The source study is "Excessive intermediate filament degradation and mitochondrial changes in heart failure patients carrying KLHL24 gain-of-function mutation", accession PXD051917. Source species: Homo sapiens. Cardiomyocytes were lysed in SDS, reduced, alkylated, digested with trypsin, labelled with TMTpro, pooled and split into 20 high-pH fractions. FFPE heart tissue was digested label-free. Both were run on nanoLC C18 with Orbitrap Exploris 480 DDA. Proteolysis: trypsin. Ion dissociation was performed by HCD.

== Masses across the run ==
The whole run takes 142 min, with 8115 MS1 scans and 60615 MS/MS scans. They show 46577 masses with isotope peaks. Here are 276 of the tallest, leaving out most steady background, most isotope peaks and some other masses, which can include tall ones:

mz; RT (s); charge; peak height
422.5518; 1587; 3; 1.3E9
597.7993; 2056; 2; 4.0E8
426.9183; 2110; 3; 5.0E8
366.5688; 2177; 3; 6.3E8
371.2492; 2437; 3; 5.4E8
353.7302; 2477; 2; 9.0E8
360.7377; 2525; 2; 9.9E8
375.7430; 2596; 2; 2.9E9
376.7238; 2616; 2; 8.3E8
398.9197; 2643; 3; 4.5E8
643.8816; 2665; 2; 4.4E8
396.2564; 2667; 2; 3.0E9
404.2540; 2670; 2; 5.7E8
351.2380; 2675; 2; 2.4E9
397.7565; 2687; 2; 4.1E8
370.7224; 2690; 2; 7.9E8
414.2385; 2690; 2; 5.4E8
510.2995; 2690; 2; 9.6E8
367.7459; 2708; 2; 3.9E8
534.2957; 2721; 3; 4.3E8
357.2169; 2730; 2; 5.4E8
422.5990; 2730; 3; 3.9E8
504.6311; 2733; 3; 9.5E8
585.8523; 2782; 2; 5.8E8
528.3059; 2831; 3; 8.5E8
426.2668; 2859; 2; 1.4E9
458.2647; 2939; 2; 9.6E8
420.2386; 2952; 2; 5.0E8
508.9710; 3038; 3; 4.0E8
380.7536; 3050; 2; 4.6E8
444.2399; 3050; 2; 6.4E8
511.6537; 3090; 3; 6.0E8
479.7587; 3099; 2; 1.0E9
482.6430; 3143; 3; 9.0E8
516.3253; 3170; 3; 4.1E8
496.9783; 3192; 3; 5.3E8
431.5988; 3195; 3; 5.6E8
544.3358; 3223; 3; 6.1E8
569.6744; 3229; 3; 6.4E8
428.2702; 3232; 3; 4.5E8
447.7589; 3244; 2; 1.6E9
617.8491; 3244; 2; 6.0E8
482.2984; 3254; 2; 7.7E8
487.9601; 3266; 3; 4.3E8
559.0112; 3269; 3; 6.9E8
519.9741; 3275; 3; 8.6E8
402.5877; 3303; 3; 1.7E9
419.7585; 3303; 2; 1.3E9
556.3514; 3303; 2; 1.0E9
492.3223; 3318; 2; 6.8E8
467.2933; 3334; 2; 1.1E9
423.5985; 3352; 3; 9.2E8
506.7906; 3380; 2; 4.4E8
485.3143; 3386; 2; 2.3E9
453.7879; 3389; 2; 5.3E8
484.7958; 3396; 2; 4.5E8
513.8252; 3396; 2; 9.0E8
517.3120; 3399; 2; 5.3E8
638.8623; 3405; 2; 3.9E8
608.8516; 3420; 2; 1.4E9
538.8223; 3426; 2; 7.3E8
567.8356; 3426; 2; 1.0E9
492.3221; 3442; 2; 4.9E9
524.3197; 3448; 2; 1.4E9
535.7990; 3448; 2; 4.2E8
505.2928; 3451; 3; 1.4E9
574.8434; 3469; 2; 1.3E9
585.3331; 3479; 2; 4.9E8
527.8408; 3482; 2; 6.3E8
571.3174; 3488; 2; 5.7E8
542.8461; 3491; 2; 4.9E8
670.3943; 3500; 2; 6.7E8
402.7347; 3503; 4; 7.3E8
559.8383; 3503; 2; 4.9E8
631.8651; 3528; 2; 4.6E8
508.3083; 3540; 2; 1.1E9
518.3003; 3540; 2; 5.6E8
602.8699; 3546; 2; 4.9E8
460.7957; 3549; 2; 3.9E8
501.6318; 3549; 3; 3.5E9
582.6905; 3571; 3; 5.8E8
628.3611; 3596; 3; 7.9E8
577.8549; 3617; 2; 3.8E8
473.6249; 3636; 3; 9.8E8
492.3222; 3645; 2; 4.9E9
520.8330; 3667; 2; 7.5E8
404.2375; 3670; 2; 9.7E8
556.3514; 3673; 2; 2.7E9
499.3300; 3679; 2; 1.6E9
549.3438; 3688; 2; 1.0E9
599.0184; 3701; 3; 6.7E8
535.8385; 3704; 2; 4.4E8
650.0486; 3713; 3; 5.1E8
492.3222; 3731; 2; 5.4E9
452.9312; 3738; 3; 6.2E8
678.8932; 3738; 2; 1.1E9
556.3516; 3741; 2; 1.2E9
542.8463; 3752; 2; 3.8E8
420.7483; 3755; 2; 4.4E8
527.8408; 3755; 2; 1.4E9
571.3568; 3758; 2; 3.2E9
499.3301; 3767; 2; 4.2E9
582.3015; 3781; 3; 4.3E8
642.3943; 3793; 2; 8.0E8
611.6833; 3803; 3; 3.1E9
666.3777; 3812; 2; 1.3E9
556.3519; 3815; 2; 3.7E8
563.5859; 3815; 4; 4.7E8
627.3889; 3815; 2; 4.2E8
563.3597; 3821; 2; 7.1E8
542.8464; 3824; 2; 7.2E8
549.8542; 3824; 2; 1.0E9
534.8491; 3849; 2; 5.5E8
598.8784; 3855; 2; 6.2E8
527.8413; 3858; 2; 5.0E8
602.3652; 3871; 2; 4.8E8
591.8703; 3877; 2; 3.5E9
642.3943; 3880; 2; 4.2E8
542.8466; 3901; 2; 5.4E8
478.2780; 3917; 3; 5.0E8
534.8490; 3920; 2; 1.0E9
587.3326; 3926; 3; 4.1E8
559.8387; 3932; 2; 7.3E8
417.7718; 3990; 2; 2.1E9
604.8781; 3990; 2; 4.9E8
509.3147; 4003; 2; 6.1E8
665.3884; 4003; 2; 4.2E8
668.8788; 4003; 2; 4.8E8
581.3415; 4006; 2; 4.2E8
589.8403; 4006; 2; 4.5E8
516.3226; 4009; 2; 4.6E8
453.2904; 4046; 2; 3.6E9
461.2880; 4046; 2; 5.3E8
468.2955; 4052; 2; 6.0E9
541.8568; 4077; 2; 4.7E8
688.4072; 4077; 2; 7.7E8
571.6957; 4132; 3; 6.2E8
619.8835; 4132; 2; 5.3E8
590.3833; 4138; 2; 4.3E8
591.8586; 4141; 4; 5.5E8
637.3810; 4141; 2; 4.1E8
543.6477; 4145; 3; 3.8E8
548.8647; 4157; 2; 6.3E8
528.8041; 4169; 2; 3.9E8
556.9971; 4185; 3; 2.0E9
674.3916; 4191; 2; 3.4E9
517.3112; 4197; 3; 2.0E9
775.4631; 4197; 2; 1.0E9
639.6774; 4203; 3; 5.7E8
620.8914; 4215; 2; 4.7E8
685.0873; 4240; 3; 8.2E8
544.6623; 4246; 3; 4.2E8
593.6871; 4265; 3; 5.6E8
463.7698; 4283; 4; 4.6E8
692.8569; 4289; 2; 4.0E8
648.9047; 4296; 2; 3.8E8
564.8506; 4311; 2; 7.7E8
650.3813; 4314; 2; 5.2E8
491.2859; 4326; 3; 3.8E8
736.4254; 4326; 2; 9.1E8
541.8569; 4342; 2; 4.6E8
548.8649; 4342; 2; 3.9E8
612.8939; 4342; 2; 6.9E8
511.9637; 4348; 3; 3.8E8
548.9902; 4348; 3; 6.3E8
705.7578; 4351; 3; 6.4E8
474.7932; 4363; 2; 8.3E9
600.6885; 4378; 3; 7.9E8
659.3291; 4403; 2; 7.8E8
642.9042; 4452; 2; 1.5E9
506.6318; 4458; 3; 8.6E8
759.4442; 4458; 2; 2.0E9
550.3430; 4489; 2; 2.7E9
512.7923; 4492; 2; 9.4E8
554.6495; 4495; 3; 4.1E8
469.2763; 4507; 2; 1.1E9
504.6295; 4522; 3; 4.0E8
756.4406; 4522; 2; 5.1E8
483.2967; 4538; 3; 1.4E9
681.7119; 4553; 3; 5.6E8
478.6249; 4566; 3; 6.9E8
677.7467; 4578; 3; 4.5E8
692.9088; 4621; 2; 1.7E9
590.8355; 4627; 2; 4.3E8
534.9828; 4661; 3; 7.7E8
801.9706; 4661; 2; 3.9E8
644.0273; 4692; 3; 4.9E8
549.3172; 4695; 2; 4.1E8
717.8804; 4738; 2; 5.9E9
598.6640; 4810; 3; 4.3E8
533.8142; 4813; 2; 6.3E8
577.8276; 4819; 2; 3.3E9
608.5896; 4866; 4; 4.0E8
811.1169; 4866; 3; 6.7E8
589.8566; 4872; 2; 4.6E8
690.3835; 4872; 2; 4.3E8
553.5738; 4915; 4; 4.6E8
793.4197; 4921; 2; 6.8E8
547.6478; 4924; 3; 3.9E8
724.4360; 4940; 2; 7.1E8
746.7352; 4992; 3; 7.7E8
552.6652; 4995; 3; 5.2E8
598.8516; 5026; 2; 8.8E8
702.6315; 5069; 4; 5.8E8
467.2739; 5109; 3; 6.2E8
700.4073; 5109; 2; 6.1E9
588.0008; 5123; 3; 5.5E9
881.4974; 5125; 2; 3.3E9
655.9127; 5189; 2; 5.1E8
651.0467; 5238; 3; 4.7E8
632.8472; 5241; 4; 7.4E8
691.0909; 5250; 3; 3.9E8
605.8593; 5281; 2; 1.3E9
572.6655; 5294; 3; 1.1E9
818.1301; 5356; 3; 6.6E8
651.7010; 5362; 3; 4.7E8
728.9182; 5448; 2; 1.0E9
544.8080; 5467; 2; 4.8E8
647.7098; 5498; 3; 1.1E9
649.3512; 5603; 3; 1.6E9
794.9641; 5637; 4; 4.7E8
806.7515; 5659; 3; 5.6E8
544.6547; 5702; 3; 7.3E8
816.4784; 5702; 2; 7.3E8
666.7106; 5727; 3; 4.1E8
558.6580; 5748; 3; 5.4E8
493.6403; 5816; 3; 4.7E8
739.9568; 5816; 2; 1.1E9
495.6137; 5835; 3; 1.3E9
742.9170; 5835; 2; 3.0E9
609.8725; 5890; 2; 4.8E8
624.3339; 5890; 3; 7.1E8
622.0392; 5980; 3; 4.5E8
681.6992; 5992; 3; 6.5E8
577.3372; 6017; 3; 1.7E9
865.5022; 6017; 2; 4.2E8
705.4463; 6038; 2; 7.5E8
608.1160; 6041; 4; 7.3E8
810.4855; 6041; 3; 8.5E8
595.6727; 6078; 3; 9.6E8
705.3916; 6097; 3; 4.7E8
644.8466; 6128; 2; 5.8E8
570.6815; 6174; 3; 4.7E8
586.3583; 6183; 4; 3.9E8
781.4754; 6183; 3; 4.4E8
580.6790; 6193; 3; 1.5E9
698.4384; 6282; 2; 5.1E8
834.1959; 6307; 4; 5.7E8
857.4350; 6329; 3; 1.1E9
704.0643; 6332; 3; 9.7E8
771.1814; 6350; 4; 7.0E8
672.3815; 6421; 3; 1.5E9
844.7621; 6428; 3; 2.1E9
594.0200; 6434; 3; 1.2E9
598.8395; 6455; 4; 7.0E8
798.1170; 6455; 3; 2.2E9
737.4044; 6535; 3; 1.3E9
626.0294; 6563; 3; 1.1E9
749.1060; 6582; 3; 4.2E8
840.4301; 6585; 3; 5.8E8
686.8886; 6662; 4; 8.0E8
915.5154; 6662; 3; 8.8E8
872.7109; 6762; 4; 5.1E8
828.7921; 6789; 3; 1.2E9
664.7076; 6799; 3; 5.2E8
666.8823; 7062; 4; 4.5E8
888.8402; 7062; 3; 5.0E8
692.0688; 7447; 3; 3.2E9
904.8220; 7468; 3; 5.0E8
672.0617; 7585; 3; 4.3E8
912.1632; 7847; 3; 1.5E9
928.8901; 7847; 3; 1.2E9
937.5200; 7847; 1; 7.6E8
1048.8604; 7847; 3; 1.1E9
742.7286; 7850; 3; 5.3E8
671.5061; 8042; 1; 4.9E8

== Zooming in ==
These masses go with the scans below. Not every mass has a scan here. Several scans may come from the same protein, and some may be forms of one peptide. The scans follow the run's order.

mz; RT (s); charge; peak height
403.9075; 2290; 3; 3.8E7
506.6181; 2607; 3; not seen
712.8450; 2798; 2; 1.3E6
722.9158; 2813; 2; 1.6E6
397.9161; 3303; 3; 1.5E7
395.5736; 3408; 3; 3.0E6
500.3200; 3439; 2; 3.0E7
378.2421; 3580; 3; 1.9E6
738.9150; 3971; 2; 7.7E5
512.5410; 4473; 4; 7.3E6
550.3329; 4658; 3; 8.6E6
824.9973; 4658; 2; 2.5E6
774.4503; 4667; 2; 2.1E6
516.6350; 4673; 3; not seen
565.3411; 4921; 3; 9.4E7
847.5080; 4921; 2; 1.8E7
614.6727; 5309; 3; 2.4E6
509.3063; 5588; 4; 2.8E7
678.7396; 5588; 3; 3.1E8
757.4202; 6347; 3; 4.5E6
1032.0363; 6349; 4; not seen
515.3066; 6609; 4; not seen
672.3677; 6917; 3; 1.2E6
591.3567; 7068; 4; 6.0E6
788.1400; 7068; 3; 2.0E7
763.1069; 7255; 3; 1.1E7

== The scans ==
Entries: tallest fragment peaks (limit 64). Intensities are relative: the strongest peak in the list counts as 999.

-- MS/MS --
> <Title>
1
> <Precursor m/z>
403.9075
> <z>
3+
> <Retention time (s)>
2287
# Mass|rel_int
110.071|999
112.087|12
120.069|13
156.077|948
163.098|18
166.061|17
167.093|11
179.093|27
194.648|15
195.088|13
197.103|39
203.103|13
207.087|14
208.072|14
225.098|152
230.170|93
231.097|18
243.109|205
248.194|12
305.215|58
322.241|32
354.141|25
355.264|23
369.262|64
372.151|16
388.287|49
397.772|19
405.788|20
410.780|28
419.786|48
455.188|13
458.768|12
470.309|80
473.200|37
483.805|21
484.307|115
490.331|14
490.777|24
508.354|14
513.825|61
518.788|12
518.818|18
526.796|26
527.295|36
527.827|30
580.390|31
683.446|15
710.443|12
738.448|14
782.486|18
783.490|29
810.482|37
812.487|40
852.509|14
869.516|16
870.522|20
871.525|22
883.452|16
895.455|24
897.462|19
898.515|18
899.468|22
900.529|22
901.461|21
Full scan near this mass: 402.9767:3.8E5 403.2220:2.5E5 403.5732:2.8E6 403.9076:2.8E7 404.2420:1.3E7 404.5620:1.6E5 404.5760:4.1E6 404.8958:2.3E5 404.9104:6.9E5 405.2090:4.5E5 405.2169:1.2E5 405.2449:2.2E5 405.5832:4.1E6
What it could be: no reliable match

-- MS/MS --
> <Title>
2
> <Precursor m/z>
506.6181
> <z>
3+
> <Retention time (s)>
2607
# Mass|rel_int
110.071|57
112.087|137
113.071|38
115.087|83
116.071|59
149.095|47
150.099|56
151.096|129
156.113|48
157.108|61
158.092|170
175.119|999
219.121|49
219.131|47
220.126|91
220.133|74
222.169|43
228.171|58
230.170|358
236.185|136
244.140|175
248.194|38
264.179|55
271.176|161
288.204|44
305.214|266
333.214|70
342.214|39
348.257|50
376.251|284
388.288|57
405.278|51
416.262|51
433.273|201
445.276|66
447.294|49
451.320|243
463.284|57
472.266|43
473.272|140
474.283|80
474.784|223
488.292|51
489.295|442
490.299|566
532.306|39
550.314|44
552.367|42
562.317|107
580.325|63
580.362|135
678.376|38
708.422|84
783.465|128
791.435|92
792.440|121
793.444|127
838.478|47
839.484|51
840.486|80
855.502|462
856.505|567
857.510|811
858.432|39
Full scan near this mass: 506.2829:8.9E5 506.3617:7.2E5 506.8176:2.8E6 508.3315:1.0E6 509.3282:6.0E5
What it could be:
1) (tmtpro)-ASSQSNSTK(tmtpro), good
Fragment assignments: 305.214: whole tag, 348.257: a1+, 376.251: b1+, 445.276: b2-H2O+, 451.320: y1+, 463.284: b2+, 532.306: b3-H2O+, 550.314: b3+, 552.367: y2+, 678.376: b4+

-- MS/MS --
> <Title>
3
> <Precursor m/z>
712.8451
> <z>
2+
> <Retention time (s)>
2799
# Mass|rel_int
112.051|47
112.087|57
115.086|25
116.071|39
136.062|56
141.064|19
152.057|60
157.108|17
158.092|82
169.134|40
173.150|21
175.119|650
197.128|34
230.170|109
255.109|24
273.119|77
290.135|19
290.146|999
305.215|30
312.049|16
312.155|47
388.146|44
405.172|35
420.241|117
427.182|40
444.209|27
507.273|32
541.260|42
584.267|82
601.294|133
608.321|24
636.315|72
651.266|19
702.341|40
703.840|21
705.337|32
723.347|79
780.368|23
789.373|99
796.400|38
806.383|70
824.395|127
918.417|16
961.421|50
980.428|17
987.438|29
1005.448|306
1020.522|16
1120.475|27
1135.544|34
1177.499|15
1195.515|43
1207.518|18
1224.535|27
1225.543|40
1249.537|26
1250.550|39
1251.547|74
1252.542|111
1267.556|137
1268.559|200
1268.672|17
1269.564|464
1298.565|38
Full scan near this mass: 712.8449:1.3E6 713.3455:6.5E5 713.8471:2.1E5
What it could be:
1) (tmtpro)-DSESTPVDDR, firm
Fragment assignments: 112.087: imm(R-NH3), 157.108: y1-H2O+, 158.092: y1-NH3+, 169.134: int PV-CO, 175.119: y1+, 197.128: int PV, 273.119: y2-NH3+, 290.146: y2+, 305.215: whole tag, 312.155: int PVD, 388.146: y3-NH3+, 405.172: y3+, 420.241: b1+, 427.182: int PVDD, 507.273: b2+, 584.267: y5-NH3+, 601.294: y5+, 608.321: a3+, 636.315: b3+, 702.341: y6+, 703.840: parent-H2O++, 705.337: b4-H2O+, 723.347: b4+, 789.373: y7+, 796.400: a5+, 806.383: b5-H2O+, 824.395: b5+, 918.417: y8+, 987.438: y9-H2O+, 1005.448: y9+, 1020.522: b7+, 1135.544: b8+

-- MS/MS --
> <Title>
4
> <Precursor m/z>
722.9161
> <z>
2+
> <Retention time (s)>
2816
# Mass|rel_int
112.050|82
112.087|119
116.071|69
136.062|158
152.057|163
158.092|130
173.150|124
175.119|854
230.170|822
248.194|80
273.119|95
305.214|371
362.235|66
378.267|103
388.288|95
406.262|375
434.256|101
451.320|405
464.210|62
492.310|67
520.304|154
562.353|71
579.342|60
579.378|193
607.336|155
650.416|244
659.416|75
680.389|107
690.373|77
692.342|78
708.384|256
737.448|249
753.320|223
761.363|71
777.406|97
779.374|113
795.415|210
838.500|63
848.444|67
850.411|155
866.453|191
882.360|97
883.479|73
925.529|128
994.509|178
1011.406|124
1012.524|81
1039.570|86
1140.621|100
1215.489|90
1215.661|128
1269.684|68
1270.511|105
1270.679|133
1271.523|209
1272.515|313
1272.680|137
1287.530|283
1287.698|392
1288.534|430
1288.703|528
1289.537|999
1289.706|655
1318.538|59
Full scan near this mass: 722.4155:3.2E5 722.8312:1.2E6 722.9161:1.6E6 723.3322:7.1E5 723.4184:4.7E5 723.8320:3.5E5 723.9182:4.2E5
What it could be:
1) (tmtpro)-TNSTSAQK(tmtpro), firm
Fragment assignments: 305.214: whole tag, 378.267: a1+, 406.262: b1+, 451.320: y1+, 492.310: a2+, 520.304: b2+, 562.353: y2-NH3+, 579.342: a3+, 579.378: y2+, 607.336: b3+, 650.416: y3+, 680.389: a4+, 690.373: b4-H2O+, 708.384: b4+, 737.448: y4+, 777.406: b5-H2O+, 795.415: b5+, 838.500: y5+, 848.444: b6-H2O+, 866.453: b6+, 925.529: y6+, 994.509: b7+, 1039.570: y7+
Probable second peptide in the scan: (tmtpro)-EEESAMSSDR, 2+, precursor 722.83. Ions: 175.119: y1+, 464.210: y4+, 692.342: b3+, 753.320: y7+, 779.374: b4+, 850.411: b5+, 882.360: y8+, 1011.406: y9+

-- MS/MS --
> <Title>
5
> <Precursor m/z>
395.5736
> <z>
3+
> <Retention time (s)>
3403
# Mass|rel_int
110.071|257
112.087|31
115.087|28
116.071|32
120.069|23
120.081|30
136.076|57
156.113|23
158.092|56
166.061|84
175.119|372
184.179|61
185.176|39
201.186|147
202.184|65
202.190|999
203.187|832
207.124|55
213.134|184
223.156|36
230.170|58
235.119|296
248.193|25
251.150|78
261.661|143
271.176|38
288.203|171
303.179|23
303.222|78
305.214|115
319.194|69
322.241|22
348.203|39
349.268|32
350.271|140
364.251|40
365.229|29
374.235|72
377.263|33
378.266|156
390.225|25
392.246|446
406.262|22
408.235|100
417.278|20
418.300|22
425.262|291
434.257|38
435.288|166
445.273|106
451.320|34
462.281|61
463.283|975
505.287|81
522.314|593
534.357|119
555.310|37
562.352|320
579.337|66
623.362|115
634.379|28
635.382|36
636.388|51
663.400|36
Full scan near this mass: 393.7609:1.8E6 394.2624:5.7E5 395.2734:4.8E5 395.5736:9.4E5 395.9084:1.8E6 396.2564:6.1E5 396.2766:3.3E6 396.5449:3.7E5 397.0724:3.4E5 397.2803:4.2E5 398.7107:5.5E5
What it could be:
1) (tmtpro)-SAVTPHLR, firm
Fragment assignments: 110.071: imm(H), 112.087: imm(R-NH3), 158.092: y1-NH3+, 175.119: y1+, 207.124: int PH-CO, 213.134: y3++, 223.156: int HL-CO, 235.119: int PH, 251.150: int HL, 261.661: y4++, 271.176: y2-NH3+, 288.203: y2+, 303.179: y5-H2O++, 305.214: whole tag, 348.203: int PHL, 364.251: a1+, 392.246: b1+, 408.235: y3-NH3+, 425.262: y3+, 435.288: a2+, 445.273: b2-H2O+, 463.283: b2+, 505.287: y4-NH3+, 522.314: y4+, 534.357: a3+, 562.352: b3+, 623.362: y5+, 663.400: b4+

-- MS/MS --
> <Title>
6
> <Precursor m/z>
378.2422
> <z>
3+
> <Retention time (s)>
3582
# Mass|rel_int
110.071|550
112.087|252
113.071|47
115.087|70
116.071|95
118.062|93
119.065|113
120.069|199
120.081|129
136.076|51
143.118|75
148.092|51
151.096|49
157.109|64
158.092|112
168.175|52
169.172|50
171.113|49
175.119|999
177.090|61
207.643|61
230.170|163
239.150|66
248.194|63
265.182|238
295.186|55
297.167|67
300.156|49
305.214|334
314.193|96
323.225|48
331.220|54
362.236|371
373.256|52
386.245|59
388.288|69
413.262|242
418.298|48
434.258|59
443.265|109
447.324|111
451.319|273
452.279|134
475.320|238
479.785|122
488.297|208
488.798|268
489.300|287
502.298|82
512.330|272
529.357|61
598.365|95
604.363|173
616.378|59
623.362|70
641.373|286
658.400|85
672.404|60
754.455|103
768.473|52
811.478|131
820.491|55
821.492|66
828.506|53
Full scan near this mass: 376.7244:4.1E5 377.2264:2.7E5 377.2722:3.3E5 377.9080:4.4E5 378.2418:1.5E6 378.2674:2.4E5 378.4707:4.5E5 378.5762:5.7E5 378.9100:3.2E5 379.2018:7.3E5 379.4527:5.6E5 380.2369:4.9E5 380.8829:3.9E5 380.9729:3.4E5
What it could be:
1) (tmtpro)-GLEVVRR, firm
Fragment assignments: 112.087: imm(R-NH3), 157.109: y1-H2O+, 158.092: y1-NH3+, 175.119: y1+, 265.182: y4++, 305.214: whole tag, 314.193: y2-NH3+, 331.220: y2+, 362.236: b1+, 386.245: y6++, 413.262: y3-NH3+, 447.324: a2+, 475.320: b2+, 512.330: y4-NH3+, 529.357: y4+, 604.363: b3+, 641.373: y5-NH3+, 658.400: y5+, 754.455: y6-NH3+

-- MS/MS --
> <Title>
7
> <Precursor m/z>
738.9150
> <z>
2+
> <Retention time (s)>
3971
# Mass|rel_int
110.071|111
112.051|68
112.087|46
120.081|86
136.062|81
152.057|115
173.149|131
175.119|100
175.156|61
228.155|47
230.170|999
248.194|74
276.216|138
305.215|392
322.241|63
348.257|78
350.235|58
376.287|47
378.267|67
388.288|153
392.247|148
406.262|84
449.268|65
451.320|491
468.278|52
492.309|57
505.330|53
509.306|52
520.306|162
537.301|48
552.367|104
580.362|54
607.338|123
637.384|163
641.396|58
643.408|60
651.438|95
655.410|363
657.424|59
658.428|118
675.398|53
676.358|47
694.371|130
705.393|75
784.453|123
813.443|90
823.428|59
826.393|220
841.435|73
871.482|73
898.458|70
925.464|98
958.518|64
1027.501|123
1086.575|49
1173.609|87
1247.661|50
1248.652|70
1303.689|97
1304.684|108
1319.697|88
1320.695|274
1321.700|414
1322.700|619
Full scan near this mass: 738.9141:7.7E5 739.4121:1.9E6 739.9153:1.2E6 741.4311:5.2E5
What it could be:
1) (tmtpro)-TMSSDVTK(tmtpro), good
Fragment assignments: 305.215: whole tag, 378.267: a1+, 406.262: b1+, 451.320: y1+, 509.306: a2+, 537.301: b2+, 552.367: y2+, 651.438: y3+, 826.393: b5+, 925.464: b6+

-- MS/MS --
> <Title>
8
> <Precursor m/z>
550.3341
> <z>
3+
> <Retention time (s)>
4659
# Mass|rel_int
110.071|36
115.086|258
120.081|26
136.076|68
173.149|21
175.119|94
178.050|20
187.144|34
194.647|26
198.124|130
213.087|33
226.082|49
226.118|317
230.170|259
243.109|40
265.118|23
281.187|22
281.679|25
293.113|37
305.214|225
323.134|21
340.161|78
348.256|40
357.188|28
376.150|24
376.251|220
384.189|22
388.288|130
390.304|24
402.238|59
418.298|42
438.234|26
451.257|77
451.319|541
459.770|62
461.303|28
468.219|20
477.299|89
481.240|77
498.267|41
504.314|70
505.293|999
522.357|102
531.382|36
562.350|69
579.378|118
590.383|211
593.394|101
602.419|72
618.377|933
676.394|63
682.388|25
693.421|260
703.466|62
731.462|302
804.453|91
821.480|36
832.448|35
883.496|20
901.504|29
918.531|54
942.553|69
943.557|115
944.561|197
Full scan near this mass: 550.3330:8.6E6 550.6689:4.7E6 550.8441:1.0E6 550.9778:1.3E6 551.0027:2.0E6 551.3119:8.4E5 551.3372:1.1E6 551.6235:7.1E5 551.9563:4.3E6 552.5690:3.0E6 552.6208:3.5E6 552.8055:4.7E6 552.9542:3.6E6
What it could be:
1) (tmtpro)-AEIIPQNQK(tmtpro), firm
Fragment assignments: 198.124: int PQ-CO, 226.118: int PQ, 243.109: int QN, 281.679: y2-NH3++, 305.214: whole tag, 340.161: int PQN, 348.256: a1+, 376.251: b1+, 451.257: y5-NH3++, 451.319: y1+, 459.770: y5++, 468.219: int PQNQ, 477.299: a2+, 505.293: b2+, 562.350: y2-NH3+, 579.378: y2+, 590.383: a3+, 618.377: b3+, 676.394: y3-NH3+, 693.421: y3+, 703.466: a4+, 731.462: b4+, 804.453: y4-NH3+, 821.480: y4+, 901.504: y5-NH3+, 918.531: y5+

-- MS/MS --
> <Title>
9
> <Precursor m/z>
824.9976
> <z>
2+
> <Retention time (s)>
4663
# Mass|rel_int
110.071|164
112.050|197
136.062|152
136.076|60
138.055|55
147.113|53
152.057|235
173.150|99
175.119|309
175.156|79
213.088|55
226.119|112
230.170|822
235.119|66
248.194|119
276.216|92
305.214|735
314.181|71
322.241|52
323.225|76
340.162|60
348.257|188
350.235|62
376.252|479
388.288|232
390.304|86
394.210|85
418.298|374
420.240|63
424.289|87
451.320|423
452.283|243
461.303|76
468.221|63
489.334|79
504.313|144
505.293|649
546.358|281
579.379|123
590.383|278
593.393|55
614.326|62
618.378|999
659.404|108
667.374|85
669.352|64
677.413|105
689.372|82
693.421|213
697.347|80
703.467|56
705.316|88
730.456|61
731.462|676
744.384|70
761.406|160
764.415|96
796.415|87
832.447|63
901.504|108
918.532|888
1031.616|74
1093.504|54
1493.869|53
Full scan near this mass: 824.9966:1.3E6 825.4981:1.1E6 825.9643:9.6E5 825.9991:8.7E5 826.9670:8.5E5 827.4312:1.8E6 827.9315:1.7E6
Same neutral mass as scan 8, at another charge and at about the same time. Recurring here: scan 8's b1+, b2+, b3+, b4+, y1+, y2+, y3+ and y5+.
What it could be:
1) (tmtpro)-AEIIPQNQK(tmtpro), firm
Fragment assignments: 226.119: int PQ, 305.214: whole tag, 340.162: int PQN, 348.257: a1+, 376.252: b1+, 451.320: y1+, 452.283: int IIPQ, 468.221: int PQNQ, 505.293: b2+, 579.379: y2+, 590.383: a3+, 618.378: b3+, 693.421: y3+, 703.467: a4+, 731.462: b4+, 901.504: y5-NH3+, 918.532: y5+, 1031.616: y6+

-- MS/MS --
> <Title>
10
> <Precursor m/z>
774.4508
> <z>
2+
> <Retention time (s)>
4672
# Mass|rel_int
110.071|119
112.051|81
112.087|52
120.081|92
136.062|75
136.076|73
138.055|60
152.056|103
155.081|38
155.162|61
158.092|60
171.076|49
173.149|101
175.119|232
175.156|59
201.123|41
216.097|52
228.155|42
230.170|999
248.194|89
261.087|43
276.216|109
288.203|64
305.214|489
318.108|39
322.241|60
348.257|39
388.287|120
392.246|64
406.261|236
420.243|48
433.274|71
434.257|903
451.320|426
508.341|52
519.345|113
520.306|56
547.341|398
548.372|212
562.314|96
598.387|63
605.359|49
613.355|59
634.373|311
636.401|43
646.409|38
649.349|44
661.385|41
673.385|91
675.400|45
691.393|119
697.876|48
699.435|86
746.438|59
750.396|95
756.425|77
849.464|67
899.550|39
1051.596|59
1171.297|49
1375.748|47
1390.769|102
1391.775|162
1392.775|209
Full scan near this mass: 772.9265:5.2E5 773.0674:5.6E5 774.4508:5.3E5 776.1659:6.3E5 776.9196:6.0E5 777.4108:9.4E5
What it could be:
1) (tmtpro)-SQETVTFK(tmtpro), good
Fragment assignments: 120.081: imm(F), 305.214: whole tag, 392.246: b1+, 451.320: y1+, 520.306: b2+, 598.387: y2+, 649.349: b3+, 699.435: y3+, 750.396: b4+, 849.464: b5+, 899.550: y5+

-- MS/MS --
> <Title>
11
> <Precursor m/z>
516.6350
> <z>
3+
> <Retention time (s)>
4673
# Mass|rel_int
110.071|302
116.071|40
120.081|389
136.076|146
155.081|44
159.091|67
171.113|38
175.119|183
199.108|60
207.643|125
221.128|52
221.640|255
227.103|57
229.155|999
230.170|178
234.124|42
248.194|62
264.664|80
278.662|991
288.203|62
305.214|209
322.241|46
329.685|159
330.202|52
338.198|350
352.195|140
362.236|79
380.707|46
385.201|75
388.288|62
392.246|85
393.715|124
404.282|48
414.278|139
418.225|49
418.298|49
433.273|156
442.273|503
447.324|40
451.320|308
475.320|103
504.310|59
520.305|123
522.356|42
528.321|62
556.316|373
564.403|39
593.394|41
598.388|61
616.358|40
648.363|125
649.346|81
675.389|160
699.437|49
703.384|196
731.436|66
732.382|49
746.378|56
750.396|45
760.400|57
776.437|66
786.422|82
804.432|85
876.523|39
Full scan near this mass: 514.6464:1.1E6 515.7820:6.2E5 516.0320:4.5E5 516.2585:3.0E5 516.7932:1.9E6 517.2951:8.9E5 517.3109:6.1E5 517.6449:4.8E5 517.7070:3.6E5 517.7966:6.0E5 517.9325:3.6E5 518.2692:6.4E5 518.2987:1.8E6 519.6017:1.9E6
Same neutral mass as scan 10, at another charge and at about the same time. Shared peaks include scan 10's b1+, b2+, b3+, b4+, y1+, y2+ and y3+.
What it could be:
1) (tmtpro)-SQETVTFK(tmtpro), good
Fragment assignments: 120.081: imm(F), 305.214: whole tag, 392.246: b1+, 451.320: y1+, 520.305: b2+, 598.388: y2+, 649.346: b3+, 699.437: y3+, 732.382: b4-H2O+, 750.396: b4+

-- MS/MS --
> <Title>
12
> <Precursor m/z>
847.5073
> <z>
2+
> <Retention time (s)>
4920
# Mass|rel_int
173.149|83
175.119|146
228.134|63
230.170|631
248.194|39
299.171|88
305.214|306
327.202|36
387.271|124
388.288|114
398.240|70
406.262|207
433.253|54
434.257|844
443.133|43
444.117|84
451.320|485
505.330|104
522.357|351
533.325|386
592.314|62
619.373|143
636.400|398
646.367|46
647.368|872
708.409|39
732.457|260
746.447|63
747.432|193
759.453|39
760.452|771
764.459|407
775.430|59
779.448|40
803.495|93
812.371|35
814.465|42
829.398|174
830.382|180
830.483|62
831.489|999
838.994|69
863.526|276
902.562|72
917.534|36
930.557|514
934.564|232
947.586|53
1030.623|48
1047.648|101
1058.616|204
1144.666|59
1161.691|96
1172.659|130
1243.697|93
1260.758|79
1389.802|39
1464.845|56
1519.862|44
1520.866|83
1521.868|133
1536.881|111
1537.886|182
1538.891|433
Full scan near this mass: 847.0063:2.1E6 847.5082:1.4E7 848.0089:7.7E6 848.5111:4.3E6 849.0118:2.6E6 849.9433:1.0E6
What it could be:
1) (tmtpro)-EVNLAVQNAK(tmtpro), firm
Fragment assignments: 228.134: int NL, 299.171: int NLA, 305.214: whole tag, 327.202: int VNL, 398.240: int VNLA, 406.262: a1+, 434.257: b1+, 451.320: y1+, 505.330: a2+, 522.357: y2+, 533.325: b2+, 619.373: a3+, 636.400: y3+, 647.368: b3+, 732.457: a4+, 746.447: y4-H2O+, 747.432: y4-NH3+, 760.452: b4+, 764.459: y4+, 803.495: a5+, 814.465: b5-NH3+, 831.489: b5+, 838.994: parent-NH3++, 863.526: y5+, 902.562: a6+, 917.534: y6-NH3+, 930.557: b6+, 934.564: y6+, 1030.623: y7-NH3+, 1047.648: y7+, 1058.616: b7+, 1144.666: y8-NH3+, 1161.691: y8+, 1172.659: b8+, 1243.697: b9+, 1260.758: y9+

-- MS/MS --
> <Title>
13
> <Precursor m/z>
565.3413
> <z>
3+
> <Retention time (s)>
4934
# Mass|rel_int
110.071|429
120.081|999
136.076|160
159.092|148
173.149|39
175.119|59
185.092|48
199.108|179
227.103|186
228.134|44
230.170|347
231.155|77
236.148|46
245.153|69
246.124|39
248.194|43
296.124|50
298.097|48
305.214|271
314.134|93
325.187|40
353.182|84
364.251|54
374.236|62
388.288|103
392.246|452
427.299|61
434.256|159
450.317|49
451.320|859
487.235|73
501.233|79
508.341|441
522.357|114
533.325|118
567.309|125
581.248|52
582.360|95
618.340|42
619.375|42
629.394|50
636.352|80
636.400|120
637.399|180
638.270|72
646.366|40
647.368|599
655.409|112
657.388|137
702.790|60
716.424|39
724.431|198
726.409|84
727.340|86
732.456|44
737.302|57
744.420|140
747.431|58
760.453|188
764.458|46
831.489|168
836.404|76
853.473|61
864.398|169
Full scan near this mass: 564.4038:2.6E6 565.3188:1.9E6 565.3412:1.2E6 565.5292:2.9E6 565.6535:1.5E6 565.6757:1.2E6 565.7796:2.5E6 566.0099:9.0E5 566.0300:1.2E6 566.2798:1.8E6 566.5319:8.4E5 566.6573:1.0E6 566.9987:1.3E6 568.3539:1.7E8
The same neutral mass as scan 12, in a different charge state and at about the same time. Recurring here: that scan's b2+, b3+, b4+, b5+, y1+, y2+, y3+ and y4+.
What it could be:
1) (tmtpro)-EVNLAVQNAK(tmtpro), firm
Fragment assignments: 305.214: whole tag, 434.256: b1+, 451.320: y1+, 522.357: y2+, 533.325: b2+, 619.375: a3+, 636.400: y3+, 647.368: b3+, 732.456: a4+, 747.431: y4-NH3+, 760.453: b4+, 764.458: y4+, 831.489: b5+
Probable second peptide in the scan: (tmtpro)-SPPASPESWK(tmtpro), 3+, precursor 565.32. Ions: 637.399: y2+, 657.388: b4+, 724.431: y3+, 744.420: b5+, 853.473: y4+

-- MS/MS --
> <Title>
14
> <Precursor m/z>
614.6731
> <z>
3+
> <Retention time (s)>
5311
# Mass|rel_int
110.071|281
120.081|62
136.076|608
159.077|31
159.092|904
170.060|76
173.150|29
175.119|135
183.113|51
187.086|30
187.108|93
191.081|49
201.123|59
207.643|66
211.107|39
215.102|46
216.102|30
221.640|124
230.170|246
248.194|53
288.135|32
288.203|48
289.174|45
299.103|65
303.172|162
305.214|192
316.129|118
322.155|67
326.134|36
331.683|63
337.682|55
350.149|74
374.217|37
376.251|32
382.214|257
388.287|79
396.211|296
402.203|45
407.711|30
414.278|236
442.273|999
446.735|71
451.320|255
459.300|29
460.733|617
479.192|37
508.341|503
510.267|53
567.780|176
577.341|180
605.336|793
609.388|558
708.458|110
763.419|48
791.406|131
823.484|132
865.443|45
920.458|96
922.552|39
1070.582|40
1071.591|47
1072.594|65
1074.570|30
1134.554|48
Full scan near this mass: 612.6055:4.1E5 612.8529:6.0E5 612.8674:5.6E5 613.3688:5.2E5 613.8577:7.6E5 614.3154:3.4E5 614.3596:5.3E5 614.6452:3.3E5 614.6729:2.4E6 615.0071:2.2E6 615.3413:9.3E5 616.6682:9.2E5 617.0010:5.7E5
What it could be:
1) (tmtpro)-HYWEVDVTGK(tmtpro), firm
Fragment assignments: 110.071: imm(H), 136.076: imm(Y), 159.077: int TG, 159.092: imm(W), 183.113: int VT-H2O, 187.108: int VD-CO, 201.123: int VT, 215.102: int VD, 221.640: b1++, 288.135: int WE-CO, 303.172: b2++, 305.214: whole tag, 316.129: int WE, 322.155: int YW-CO, 350.149: int YW, 396.211: b3++, 414.278: a1+, 442.273: b1+, 451.320: y1+, 460.733: b4++, 479.192: int YWE, 508.341: y2+, 510.267: b5++, 567.780: b6++, 577.341: a2+, 605.336: b2+, 609.388: y3+, 708.458: y4+, 763.419: a3+, 823.484: y5+, 920.458: b4+, 922.552: y6+, 1134.554: b6+

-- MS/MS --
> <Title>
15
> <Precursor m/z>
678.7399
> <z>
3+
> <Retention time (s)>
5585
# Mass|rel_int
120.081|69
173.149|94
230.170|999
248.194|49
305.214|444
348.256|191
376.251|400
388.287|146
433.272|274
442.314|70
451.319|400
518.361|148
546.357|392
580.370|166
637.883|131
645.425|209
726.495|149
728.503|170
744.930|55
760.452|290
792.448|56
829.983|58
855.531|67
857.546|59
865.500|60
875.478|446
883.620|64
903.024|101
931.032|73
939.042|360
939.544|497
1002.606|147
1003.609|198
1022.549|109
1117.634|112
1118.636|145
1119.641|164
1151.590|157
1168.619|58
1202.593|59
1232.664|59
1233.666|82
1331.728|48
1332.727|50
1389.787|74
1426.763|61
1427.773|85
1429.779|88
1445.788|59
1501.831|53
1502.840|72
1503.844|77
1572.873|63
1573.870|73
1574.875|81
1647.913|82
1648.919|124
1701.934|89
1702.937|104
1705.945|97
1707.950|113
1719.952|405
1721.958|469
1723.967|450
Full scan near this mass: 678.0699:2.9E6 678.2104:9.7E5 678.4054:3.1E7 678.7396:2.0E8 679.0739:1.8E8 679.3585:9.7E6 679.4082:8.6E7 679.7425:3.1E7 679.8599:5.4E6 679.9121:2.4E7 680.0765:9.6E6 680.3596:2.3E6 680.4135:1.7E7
What it could be:
1) (tmtpro)-AGLVDDFEK(tmtpro)K(tmtpro), firm
Fragment assignments: 120.081: imm(F), 305.214: whole tag, 348.256: a1+, 376.251: b1+, 433.272: b2+, 442.314: y2++, 451.319: y1+, 518.361: a3+, 546.357: b3+, 580.370: y4++, 637.883: y5++, 645.425: b4+, 744.930: y7++, 760.452: b5+, 792.448: b9++, 829.983: y9++, 875.478: b6+, 883.620: y2+, 1022.549: b7+, 1151.590: b8+, 1389.787: y6+

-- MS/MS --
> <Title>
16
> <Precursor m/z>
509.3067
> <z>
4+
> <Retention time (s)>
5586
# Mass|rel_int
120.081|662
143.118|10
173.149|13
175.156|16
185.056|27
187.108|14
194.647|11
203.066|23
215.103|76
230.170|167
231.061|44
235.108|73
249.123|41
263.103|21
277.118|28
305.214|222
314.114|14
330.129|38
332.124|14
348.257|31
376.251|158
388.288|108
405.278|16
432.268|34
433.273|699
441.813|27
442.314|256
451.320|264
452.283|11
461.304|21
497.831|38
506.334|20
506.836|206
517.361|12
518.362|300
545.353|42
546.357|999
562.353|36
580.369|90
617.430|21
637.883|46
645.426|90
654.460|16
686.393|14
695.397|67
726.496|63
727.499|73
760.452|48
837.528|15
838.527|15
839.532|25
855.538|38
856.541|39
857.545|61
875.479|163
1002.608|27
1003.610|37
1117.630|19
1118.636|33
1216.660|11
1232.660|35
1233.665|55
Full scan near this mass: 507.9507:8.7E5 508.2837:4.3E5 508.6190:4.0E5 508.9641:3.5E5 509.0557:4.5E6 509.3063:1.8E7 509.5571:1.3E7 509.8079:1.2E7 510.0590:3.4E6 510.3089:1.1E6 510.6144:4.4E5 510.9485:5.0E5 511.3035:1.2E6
The same neutral mass as scan 15, in a different charge state and at about the same time. Recurring here: that scan's b3+, b4+, b5+, b6+, y1+, y2++, y4++ and y5++.
What it could be:
1) (tmtpro)-AGLVDDFEK(tmtpro)K(tmtpro), firm
Fragment assignments: 120.081: imm(F), 187.108: int VD-CO, 203.066: int DD-CO, 215.103: int VD, 231.061: int DD, 235.108: int DF-CO, 249.123: int FE-CO, 263.103: int DF, 277.118: int FE, 305.214: whole tag, 330.129: int VDD, 348.257: a1+, 376.251: b1+, 405.278: a2+, 433.273: b2+, 442.314: y2++, 451.320: y1+, 497.831: y3-H2O++, 506.836: y3++, 518.362: a3+, 546.357: b3+, 562.353: int EK(tmtpro), 580.369: y4++, 617.430: a4+, 637.883: y5++, 645.426: b4+, 686.393: y6-H2O++, 695.397: y6++, 760.452: b5+, 875.479: b6+

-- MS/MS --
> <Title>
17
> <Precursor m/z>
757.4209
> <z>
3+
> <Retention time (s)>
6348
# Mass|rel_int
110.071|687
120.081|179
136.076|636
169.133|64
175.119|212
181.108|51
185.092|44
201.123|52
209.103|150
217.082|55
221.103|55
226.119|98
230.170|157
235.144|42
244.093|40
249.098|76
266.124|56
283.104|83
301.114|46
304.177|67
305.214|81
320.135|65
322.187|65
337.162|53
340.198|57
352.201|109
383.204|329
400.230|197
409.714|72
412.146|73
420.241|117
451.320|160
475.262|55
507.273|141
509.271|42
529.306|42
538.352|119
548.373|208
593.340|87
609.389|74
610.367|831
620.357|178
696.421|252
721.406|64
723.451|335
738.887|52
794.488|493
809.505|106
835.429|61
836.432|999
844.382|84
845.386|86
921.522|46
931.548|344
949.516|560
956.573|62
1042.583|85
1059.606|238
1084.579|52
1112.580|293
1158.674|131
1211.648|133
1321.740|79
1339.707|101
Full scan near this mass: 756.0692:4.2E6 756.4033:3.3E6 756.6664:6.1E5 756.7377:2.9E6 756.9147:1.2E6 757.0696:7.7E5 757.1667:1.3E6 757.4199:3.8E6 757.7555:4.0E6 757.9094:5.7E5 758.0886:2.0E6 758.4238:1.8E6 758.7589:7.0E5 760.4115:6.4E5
What it could be:
1) (tmtpro)-DSLTDLYVQHAIPLPQR, firm
Fragment assignments: 110.071: imm(H), 136.076: imm(Y), 175.119: y1+, 181.108: int HA-CO, 201.123: int SL, 209.103: int HA, 217.082: int TD, 226.119: int PQ, 266.124: int QH, 305.214: whole tag, 322.187: int HAI, 337.162: int QHA, 383.204: y3-NH3+, 400.230: y3+, 420.241: b1+, 507.273: b2+, 593.340: y5-NH3+, 610.367: y5+, 620.357: b3+, 721.406: b4+, 723.451: y6+, 738.887: b10++, 794.488: y7+, 836.432: b5+, 921.522: a6+, 931.548: y8+, 949.516: b6+, 1042.583: y9-NH3+, 1059.606: y9+, 1084.579: a7+, 1112.580: b7+, 1158.674: y10+, 1211.648: b8+, 1321.740: y11+, 1339.707: b9+

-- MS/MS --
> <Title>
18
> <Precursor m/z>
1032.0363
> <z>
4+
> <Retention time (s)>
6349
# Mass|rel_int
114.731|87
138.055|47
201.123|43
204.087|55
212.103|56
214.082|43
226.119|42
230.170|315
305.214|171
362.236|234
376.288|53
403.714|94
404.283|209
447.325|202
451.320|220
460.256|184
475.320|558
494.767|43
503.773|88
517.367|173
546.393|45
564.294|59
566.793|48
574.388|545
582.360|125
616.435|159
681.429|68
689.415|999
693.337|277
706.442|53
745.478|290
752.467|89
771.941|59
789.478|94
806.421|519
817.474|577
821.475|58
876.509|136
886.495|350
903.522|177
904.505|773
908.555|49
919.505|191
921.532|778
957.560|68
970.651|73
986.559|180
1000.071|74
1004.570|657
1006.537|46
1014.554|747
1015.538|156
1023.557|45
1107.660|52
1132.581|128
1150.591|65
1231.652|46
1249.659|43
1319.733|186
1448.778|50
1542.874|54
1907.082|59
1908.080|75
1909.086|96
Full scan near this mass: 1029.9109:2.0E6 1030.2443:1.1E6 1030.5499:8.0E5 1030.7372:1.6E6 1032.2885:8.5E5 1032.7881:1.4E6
What it could be:
1) (tmtpro)-GSDELLSGSVLSSPNSNMSSMVVTANGNDSK(tmtpro)K(tmtpro), good
Fragment assignments: 305.214: whole tag, 362.236: b1+, 451.320: y1+, 564.294: b3+, 693.337: b4+, 771.941: y9++, 806.421: b5+, 821.475: y10++, 919.505: b6+, 970.651: y3+, 1006.537: b7+, 1014.554: y14-H2O++, 1023.557: y14++, 1132.581: b9-H2O+, 1150.591: b9+, 1231.652: b10-H2O+, 1249.659: b10+, 1542.874: y9+
Probable second peptide in the scan: (tmtpro)-VLVEPDAGAGVAVMK(tmtpro), 2+, precursor 1032.60. Ions: 517.367: b2+, 582.360: y2+, 616.435: b3+, 681.429: y3+, 745.478: b4+, 752.467: y4+, 908.555: y6+, 957.560: b6+, 1319.733: y11+, 1448.778: y12+

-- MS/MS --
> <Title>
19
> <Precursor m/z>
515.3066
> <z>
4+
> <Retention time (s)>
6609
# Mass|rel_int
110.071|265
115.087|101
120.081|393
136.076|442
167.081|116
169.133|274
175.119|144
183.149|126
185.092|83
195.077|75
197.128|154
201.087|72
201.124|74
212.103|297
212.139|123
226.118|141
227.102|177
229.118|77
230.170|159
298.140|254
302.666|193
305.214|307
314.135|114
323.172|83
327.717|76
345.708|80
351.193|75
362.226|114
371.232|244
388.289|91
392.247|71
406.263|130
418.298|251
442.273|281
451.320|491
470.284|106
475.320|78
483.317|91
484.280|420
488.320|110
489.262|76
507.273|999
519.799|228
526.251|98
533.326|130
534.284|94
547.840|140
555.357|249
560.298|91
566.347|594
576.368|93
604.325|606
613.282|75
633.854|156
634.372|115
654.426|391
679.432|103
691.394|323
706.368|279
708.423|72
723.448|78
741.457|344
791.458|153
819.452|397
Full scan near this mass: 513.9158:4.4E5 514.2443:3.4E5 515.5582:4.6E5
What it could be:
1) (tmtpro)-HLVSPEALDLLDK(tmtpro), firm
Fragment assignments: 110.071: imm(H), 298.140: int PEA, 305.214: whole tag, 314.135: int SPE, 327.717: b3++, 362.226: b4-H2O++, 371.232: b4++, 442.273: b1+, 451.320: y1+, 484.280: b6++, 519.799: b7++, 526.251: int PEALD, 555.357: b2+, 566.347: y2+, 633.854: b9++, 654.426: b3+, 679.432: y3+, 723.448: b4-H2O+, 741.457: b4+

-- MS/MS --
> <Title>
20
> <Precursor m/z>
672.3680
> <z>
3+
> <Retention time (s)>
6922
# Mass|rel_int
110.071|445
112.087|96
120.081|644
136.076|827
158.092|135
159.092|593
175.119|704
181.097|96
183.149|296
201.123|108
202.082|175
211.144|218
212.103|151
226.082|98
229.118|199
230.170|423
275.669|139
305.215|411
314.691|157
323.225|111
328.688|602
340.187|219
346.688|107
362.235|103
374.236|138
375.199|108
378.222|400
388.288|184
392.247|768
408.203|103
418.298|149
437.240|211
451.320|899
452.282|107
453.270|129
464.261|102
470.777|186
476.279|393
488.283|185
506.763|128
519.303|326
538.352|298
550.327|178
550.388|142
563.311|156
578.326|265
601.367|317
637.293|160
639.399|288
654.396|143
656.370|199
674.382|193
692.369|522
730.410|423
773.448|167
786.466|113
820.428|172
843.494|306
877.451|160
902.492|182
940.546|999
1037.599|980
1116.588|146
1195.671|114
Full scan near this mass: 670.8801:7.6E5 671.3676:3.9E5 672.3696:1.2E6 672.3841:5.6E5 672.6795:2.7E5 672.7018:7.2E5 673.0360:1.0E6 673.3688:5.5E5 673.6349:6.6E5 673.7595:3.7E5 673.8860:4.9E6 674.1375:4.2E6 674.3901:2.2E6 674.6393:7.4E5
What it could be:
1) (tmtpro)-SWNQGTPPLELLAER, firm
Fragment assignments: 112.087: imm(R-NH3), 158.092: y1-NH3+, 159.092: imm(W), 175.119: y1+, 183.149: int PL-CO, 211.144: int PL, 305.215: whole tag, 340.187: int PLE, 375.199: y3+, 392.247: b1+, 437.240: int PPLE, 453.270: int PLEL, 470.777: y8++, 488.283: y4+, 519.303: y9++, 550.327: a2+, 578.326: b2+, 601.367: y5+, 692.369: b3+, 730.410: y6+, 820.428: b4+, 843.494: y7+, 877.451: b5+, 940.546: y8+, 1037.599: y9+, 1195.671: y11+

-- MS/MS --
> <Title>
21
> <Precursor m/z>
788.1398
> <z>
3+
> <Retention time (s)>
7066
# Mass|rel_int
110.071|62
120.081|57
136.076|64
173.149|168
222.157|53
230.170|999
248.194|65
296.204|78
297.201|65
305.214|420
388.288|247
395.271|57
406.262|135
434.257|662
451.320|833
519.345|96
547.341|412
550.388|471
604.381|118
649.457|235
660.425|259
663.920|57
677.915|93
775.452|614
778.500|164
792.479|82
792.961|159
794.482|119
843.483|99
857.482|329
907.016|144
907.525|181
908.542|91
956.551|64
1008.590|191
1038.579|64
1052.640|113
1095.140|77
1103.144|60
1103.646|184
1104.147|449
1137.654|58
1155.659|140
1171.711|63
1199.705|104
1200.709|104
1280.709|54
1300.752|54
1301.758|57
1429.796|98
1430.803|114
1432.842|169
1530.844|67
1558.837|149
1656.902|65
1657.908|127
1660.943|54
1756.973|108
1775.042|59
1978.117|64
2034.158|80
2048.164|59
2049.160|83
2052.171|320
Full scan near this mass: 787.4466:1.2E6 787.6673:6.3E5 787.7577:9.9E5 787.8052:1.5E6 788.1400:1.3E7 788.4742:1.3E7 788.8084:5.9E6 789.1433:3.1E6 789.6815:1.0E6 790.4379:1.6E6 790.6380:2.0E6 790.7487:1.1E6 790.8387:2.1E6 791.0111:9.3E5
What it could be:
1) (tmtpro)-EILDK(tmtpro)FTEEVVK(tmtpro), firm
Fragment assignments: 120.081: imm(F), 305.214: whole tag, 406.262: a1+, 434.257: b1+, 451.320: y1+, 519.345: a2+, 547.341: b2+, 550.388: y2+, 604.381: b5++, 649.457: y3+, 660.425: b3+, 677.915: b6++, 775.452: b4+, 778.500: y4+, 792.961: b8++, 794.482: y8++, 843.483: y9-NH3++, 857.482: b9++, 907.016: b10++, 908.542: y10++, 956.551: b11++, 1008.590: y6+, 1137.654: y7-H2O+, 1155.659: y7+

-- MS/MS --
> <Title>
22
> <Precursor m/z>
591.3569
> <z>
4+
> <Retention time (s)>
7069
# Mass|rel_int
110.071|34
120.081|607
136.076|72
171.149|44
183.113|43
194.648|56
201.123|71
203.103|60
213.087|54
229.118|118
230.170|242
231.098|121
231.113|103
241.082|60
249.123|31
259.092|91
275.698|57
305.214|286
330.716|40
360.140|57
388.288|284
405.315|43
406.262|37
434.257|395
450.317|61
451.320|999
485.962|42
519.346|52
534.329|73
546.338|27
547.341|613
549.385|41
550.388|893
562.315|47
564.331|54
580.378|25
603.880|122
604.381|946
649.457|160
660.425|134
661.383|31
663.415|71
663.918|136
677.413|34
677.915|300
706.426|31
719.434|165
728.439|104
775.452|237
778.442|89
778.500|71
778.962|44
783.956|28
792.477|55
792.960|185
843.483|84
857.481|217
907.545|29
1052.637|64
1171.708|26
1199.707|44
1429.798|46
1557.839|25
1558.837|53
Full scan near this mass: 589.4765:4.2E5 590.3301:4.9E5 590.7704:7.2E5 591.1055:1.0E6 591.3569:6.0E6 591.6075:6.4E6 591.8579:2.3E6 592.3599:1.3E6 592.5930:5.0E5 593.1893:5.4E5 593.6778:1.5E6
The same neutral mass as scan 21, in a different charge state and at about the same time. Shared peaks include scan 21's b5++, b6++, b8++, b9++, y1+, y2+, y3+ and y4+.
What it could be:
1) (tmtpro)-EILDK(tmtpro)FTEEVVK(tmtpro), firm
Fragment assignments: 120.081: imm(F), 201.123: int LD-CO, 203.103: int TE-CO, 213.087: int TE-H2O, 229.118: int LD, 231.098: int TE, 231.113: int FT-H2O, 241.082: int EE-H2O, 249.123: int FT, 259.092: int EE, 275.698: y2++, 305.214: whole tag, 360.140: int TEE, 406.262: a1+, 434.257: b1+, 451.320: y1+, 519.346: a2+, 547.341: b2+, 550.388: y2+, 580.378: int K(tmtpro)F, 604.381: b5++, 649.457: y3+, 660.425: b3+, 677.915: b6++, 719.434: b7-H2O++, 728.439: b7++, 775.452: b4+, 778.500: y4+, 783.956: b8-H2O++, 792.960: b8++, 843.483: y9-NH3++, 857.481: b9++, 907.545: y5+

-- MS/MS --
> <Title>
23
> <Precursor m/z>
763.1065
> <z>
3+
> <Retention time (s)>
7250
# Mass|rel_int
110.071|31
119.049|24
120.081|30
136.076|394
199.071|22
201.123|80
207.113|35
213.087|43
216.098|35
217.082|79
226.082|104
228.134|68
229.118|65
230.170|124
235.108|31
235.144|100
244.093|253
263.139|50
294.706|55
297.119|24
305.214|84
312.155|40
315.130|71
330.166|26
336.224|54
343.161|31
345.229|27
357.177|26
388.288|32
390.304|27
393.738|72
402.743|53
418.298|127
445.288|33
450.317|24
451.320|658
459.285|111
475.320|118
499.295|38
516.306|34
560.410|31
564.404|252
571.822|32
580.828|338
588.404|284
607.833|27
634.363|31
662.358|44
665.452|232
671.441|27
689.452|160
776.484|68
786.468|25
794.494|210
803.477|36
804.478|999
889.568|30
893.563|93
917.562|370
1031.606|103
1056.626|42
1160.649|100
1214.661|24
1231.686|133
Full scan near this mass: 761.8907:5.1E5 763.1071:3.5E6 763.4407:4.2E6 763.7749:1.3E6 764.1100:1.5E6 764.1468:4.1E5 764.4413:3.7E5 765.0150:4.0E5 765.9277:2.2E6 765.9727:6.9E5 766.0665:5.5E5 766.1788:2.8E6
What it could be:
1) (tmtpro)-LGLTDINEAYVETLK(tmtpro), firm
Fragment assignments: 136.076: imm(Y), 199.071: int TD-H2O, 201.123: int DI-CO, 207.113: int AY-CO, 216.098: int NE-CO, 217.082: int TD, 226.082: int NE-H2O, 228.134: int IN, 229.118: int DI, 235.108: int AY, 235.144: int YV-CO, 244.093: int NE, 263.139: int YV, 297.119: int NEA-H2O, 305.214: whole tag, 312.155: int LTD-H2O, 315.130: int NEA, 330.166: int LTD, 343.161: int DIN, 357.177: int INE, 390.304: a1+, 418.298: b1+, 451.320: y1+, 475.320: b2+, 560.410: a3+, 564.404: y2+, 588.404: b3+, 665.452: y3+, 671.441: b4-H2O+, 689.452: b4+, 776.484: y4-H2O+, 786.468: b5-H2O+, 794.494: y4+, 804.478: b5+, 889.568: a6+, 893.563: y5+, 917.562: b6+, 1031.606: b7+, 1056.626: y6+, 1160.649: b8+, 1214.661: b9-NH3+, 1231.686: b9+

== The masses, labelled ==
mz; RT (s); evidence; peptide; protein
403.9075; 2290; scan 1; no label; -
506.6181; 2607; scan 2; (tmtpro)-ASSQSNSTK(tmtpro); IQCJ-SCHIP1 (or a close relative)
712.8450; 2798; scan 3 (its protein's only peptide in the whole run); (tmtpro)-DSESTPVDDR; DDX20 (rests on one peptide)
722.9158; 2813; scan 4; (tmtpro)-TNSTSAQK(tmtpro); IQCJ-SCHIP1 (or a close relative)
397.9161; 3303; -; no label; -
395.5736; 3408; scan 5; (tmtpro)-SAVTPHLR; PTBP2
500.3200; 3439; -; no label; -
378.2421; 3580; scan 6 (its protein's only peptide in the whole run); (tmtpro)-GLEVVRR; DPH5 (rests on one peptide)
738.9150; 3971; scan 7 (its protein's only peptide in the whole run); (tmtpro)-TMSSDVTK(tmtpro); TMEM102 (rests on one peptide)
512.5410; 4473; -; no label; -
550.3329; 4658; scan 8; (tmtpro)-AEIIPQNQK(tmtpro); ATP5PD
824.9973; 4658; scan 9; (tmtpro)-AEIIPQNQK(tmtpro); ATP5PD
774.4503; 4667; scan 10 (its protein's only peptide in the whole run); (tmtpro)-SQETVTFK(tmtpro); ZNF286A (rests on one peptide)
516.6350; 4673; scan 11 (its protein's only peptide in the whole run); (tmtpro)-SQETVTFK(tmtpro); ZNF286A (rests on one peptide)
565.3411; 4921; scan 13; (tmtpro)-EVNLAVQNAK(tmtpro); ALDH9A1
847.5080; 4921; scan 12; (tmtpro)-EVNLAVQNAK(tmtpro); ALDH9A1
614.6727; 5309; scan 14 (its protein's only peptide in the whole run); (tmtpro)-HYWEVDVTGK(tmtpro); TRIM21 (rests on one peptide)
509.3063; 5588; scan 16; (tmtpro)-AGLVDDFEK(tmtpro)K(tmtpro); ATP5PD
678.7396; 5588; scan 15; (tmtpro)-AGLVDDFEK(tmtpro)K(tmtpro); ATP5PD
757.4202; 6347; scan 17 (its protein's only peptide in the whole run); (tmtpro)-DSLTDLYVQHAIPLPQR; C2orf49 (rests on one peptide)
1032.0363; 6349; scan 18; (tmtpro)-GSDELLSGSVLSSPNSNMSSMVVTANGNDSK(tmtpro)K(tmtpro); PTBP2
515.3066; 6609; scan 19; (tmtpro)-HLVSPEALDLLDK(tmtpro); CSNK2A2
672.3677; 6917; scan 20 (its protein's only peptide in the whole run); (tmtpro)-SWNQGTPPLELLAER; MICAL2 (rests on one peptide)
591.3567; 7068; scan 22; (tmtpro)-EILDK(tmtpro)FTEEVVK(tmtpro); ALDH9A1
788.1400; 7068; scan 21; (tmtpro)-EILDK(tmtpro)FTEEVVK(tmtpro); ALDH9A1
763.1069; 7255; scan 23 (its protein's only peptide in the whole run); (tmtpro)-LGLTDINEAYVETLK(tmtpro); ATG4B (rests on one peptide)

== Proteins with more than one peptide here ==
- Scans 2 and 4: 2 peptides of IQCJ-SCHIP1 readthrough transcript protein (IQCJ-SCHIP1, B3KU38). These scans cover residues 119-127 and 325-332 of its 563 residues. Each could also come from a close relative.
- Scans 5 and 18: 2 peptides of Polypyrimidine tract-binding protein 2 (PTBP2, Q9UKA9). These scans cover residues 15-46 and 115-122 of its 531 residues.
- Scans 8, 9, 15 and 16: 2 peptides of ATP synthase peripheral stalk subunit d, mitochondrial (ATP5PD, O75947). These scans cover residues 17-25 and 64-73 of its 161 residues.
- Scans 12, 13, 21 and 22: 2 peptides of 4-trimethylaminobutyraldehyde dehydrogenase (ALDH9A1, P49189). These scans cover residues 50-59 and 299-310 of its 494 residues.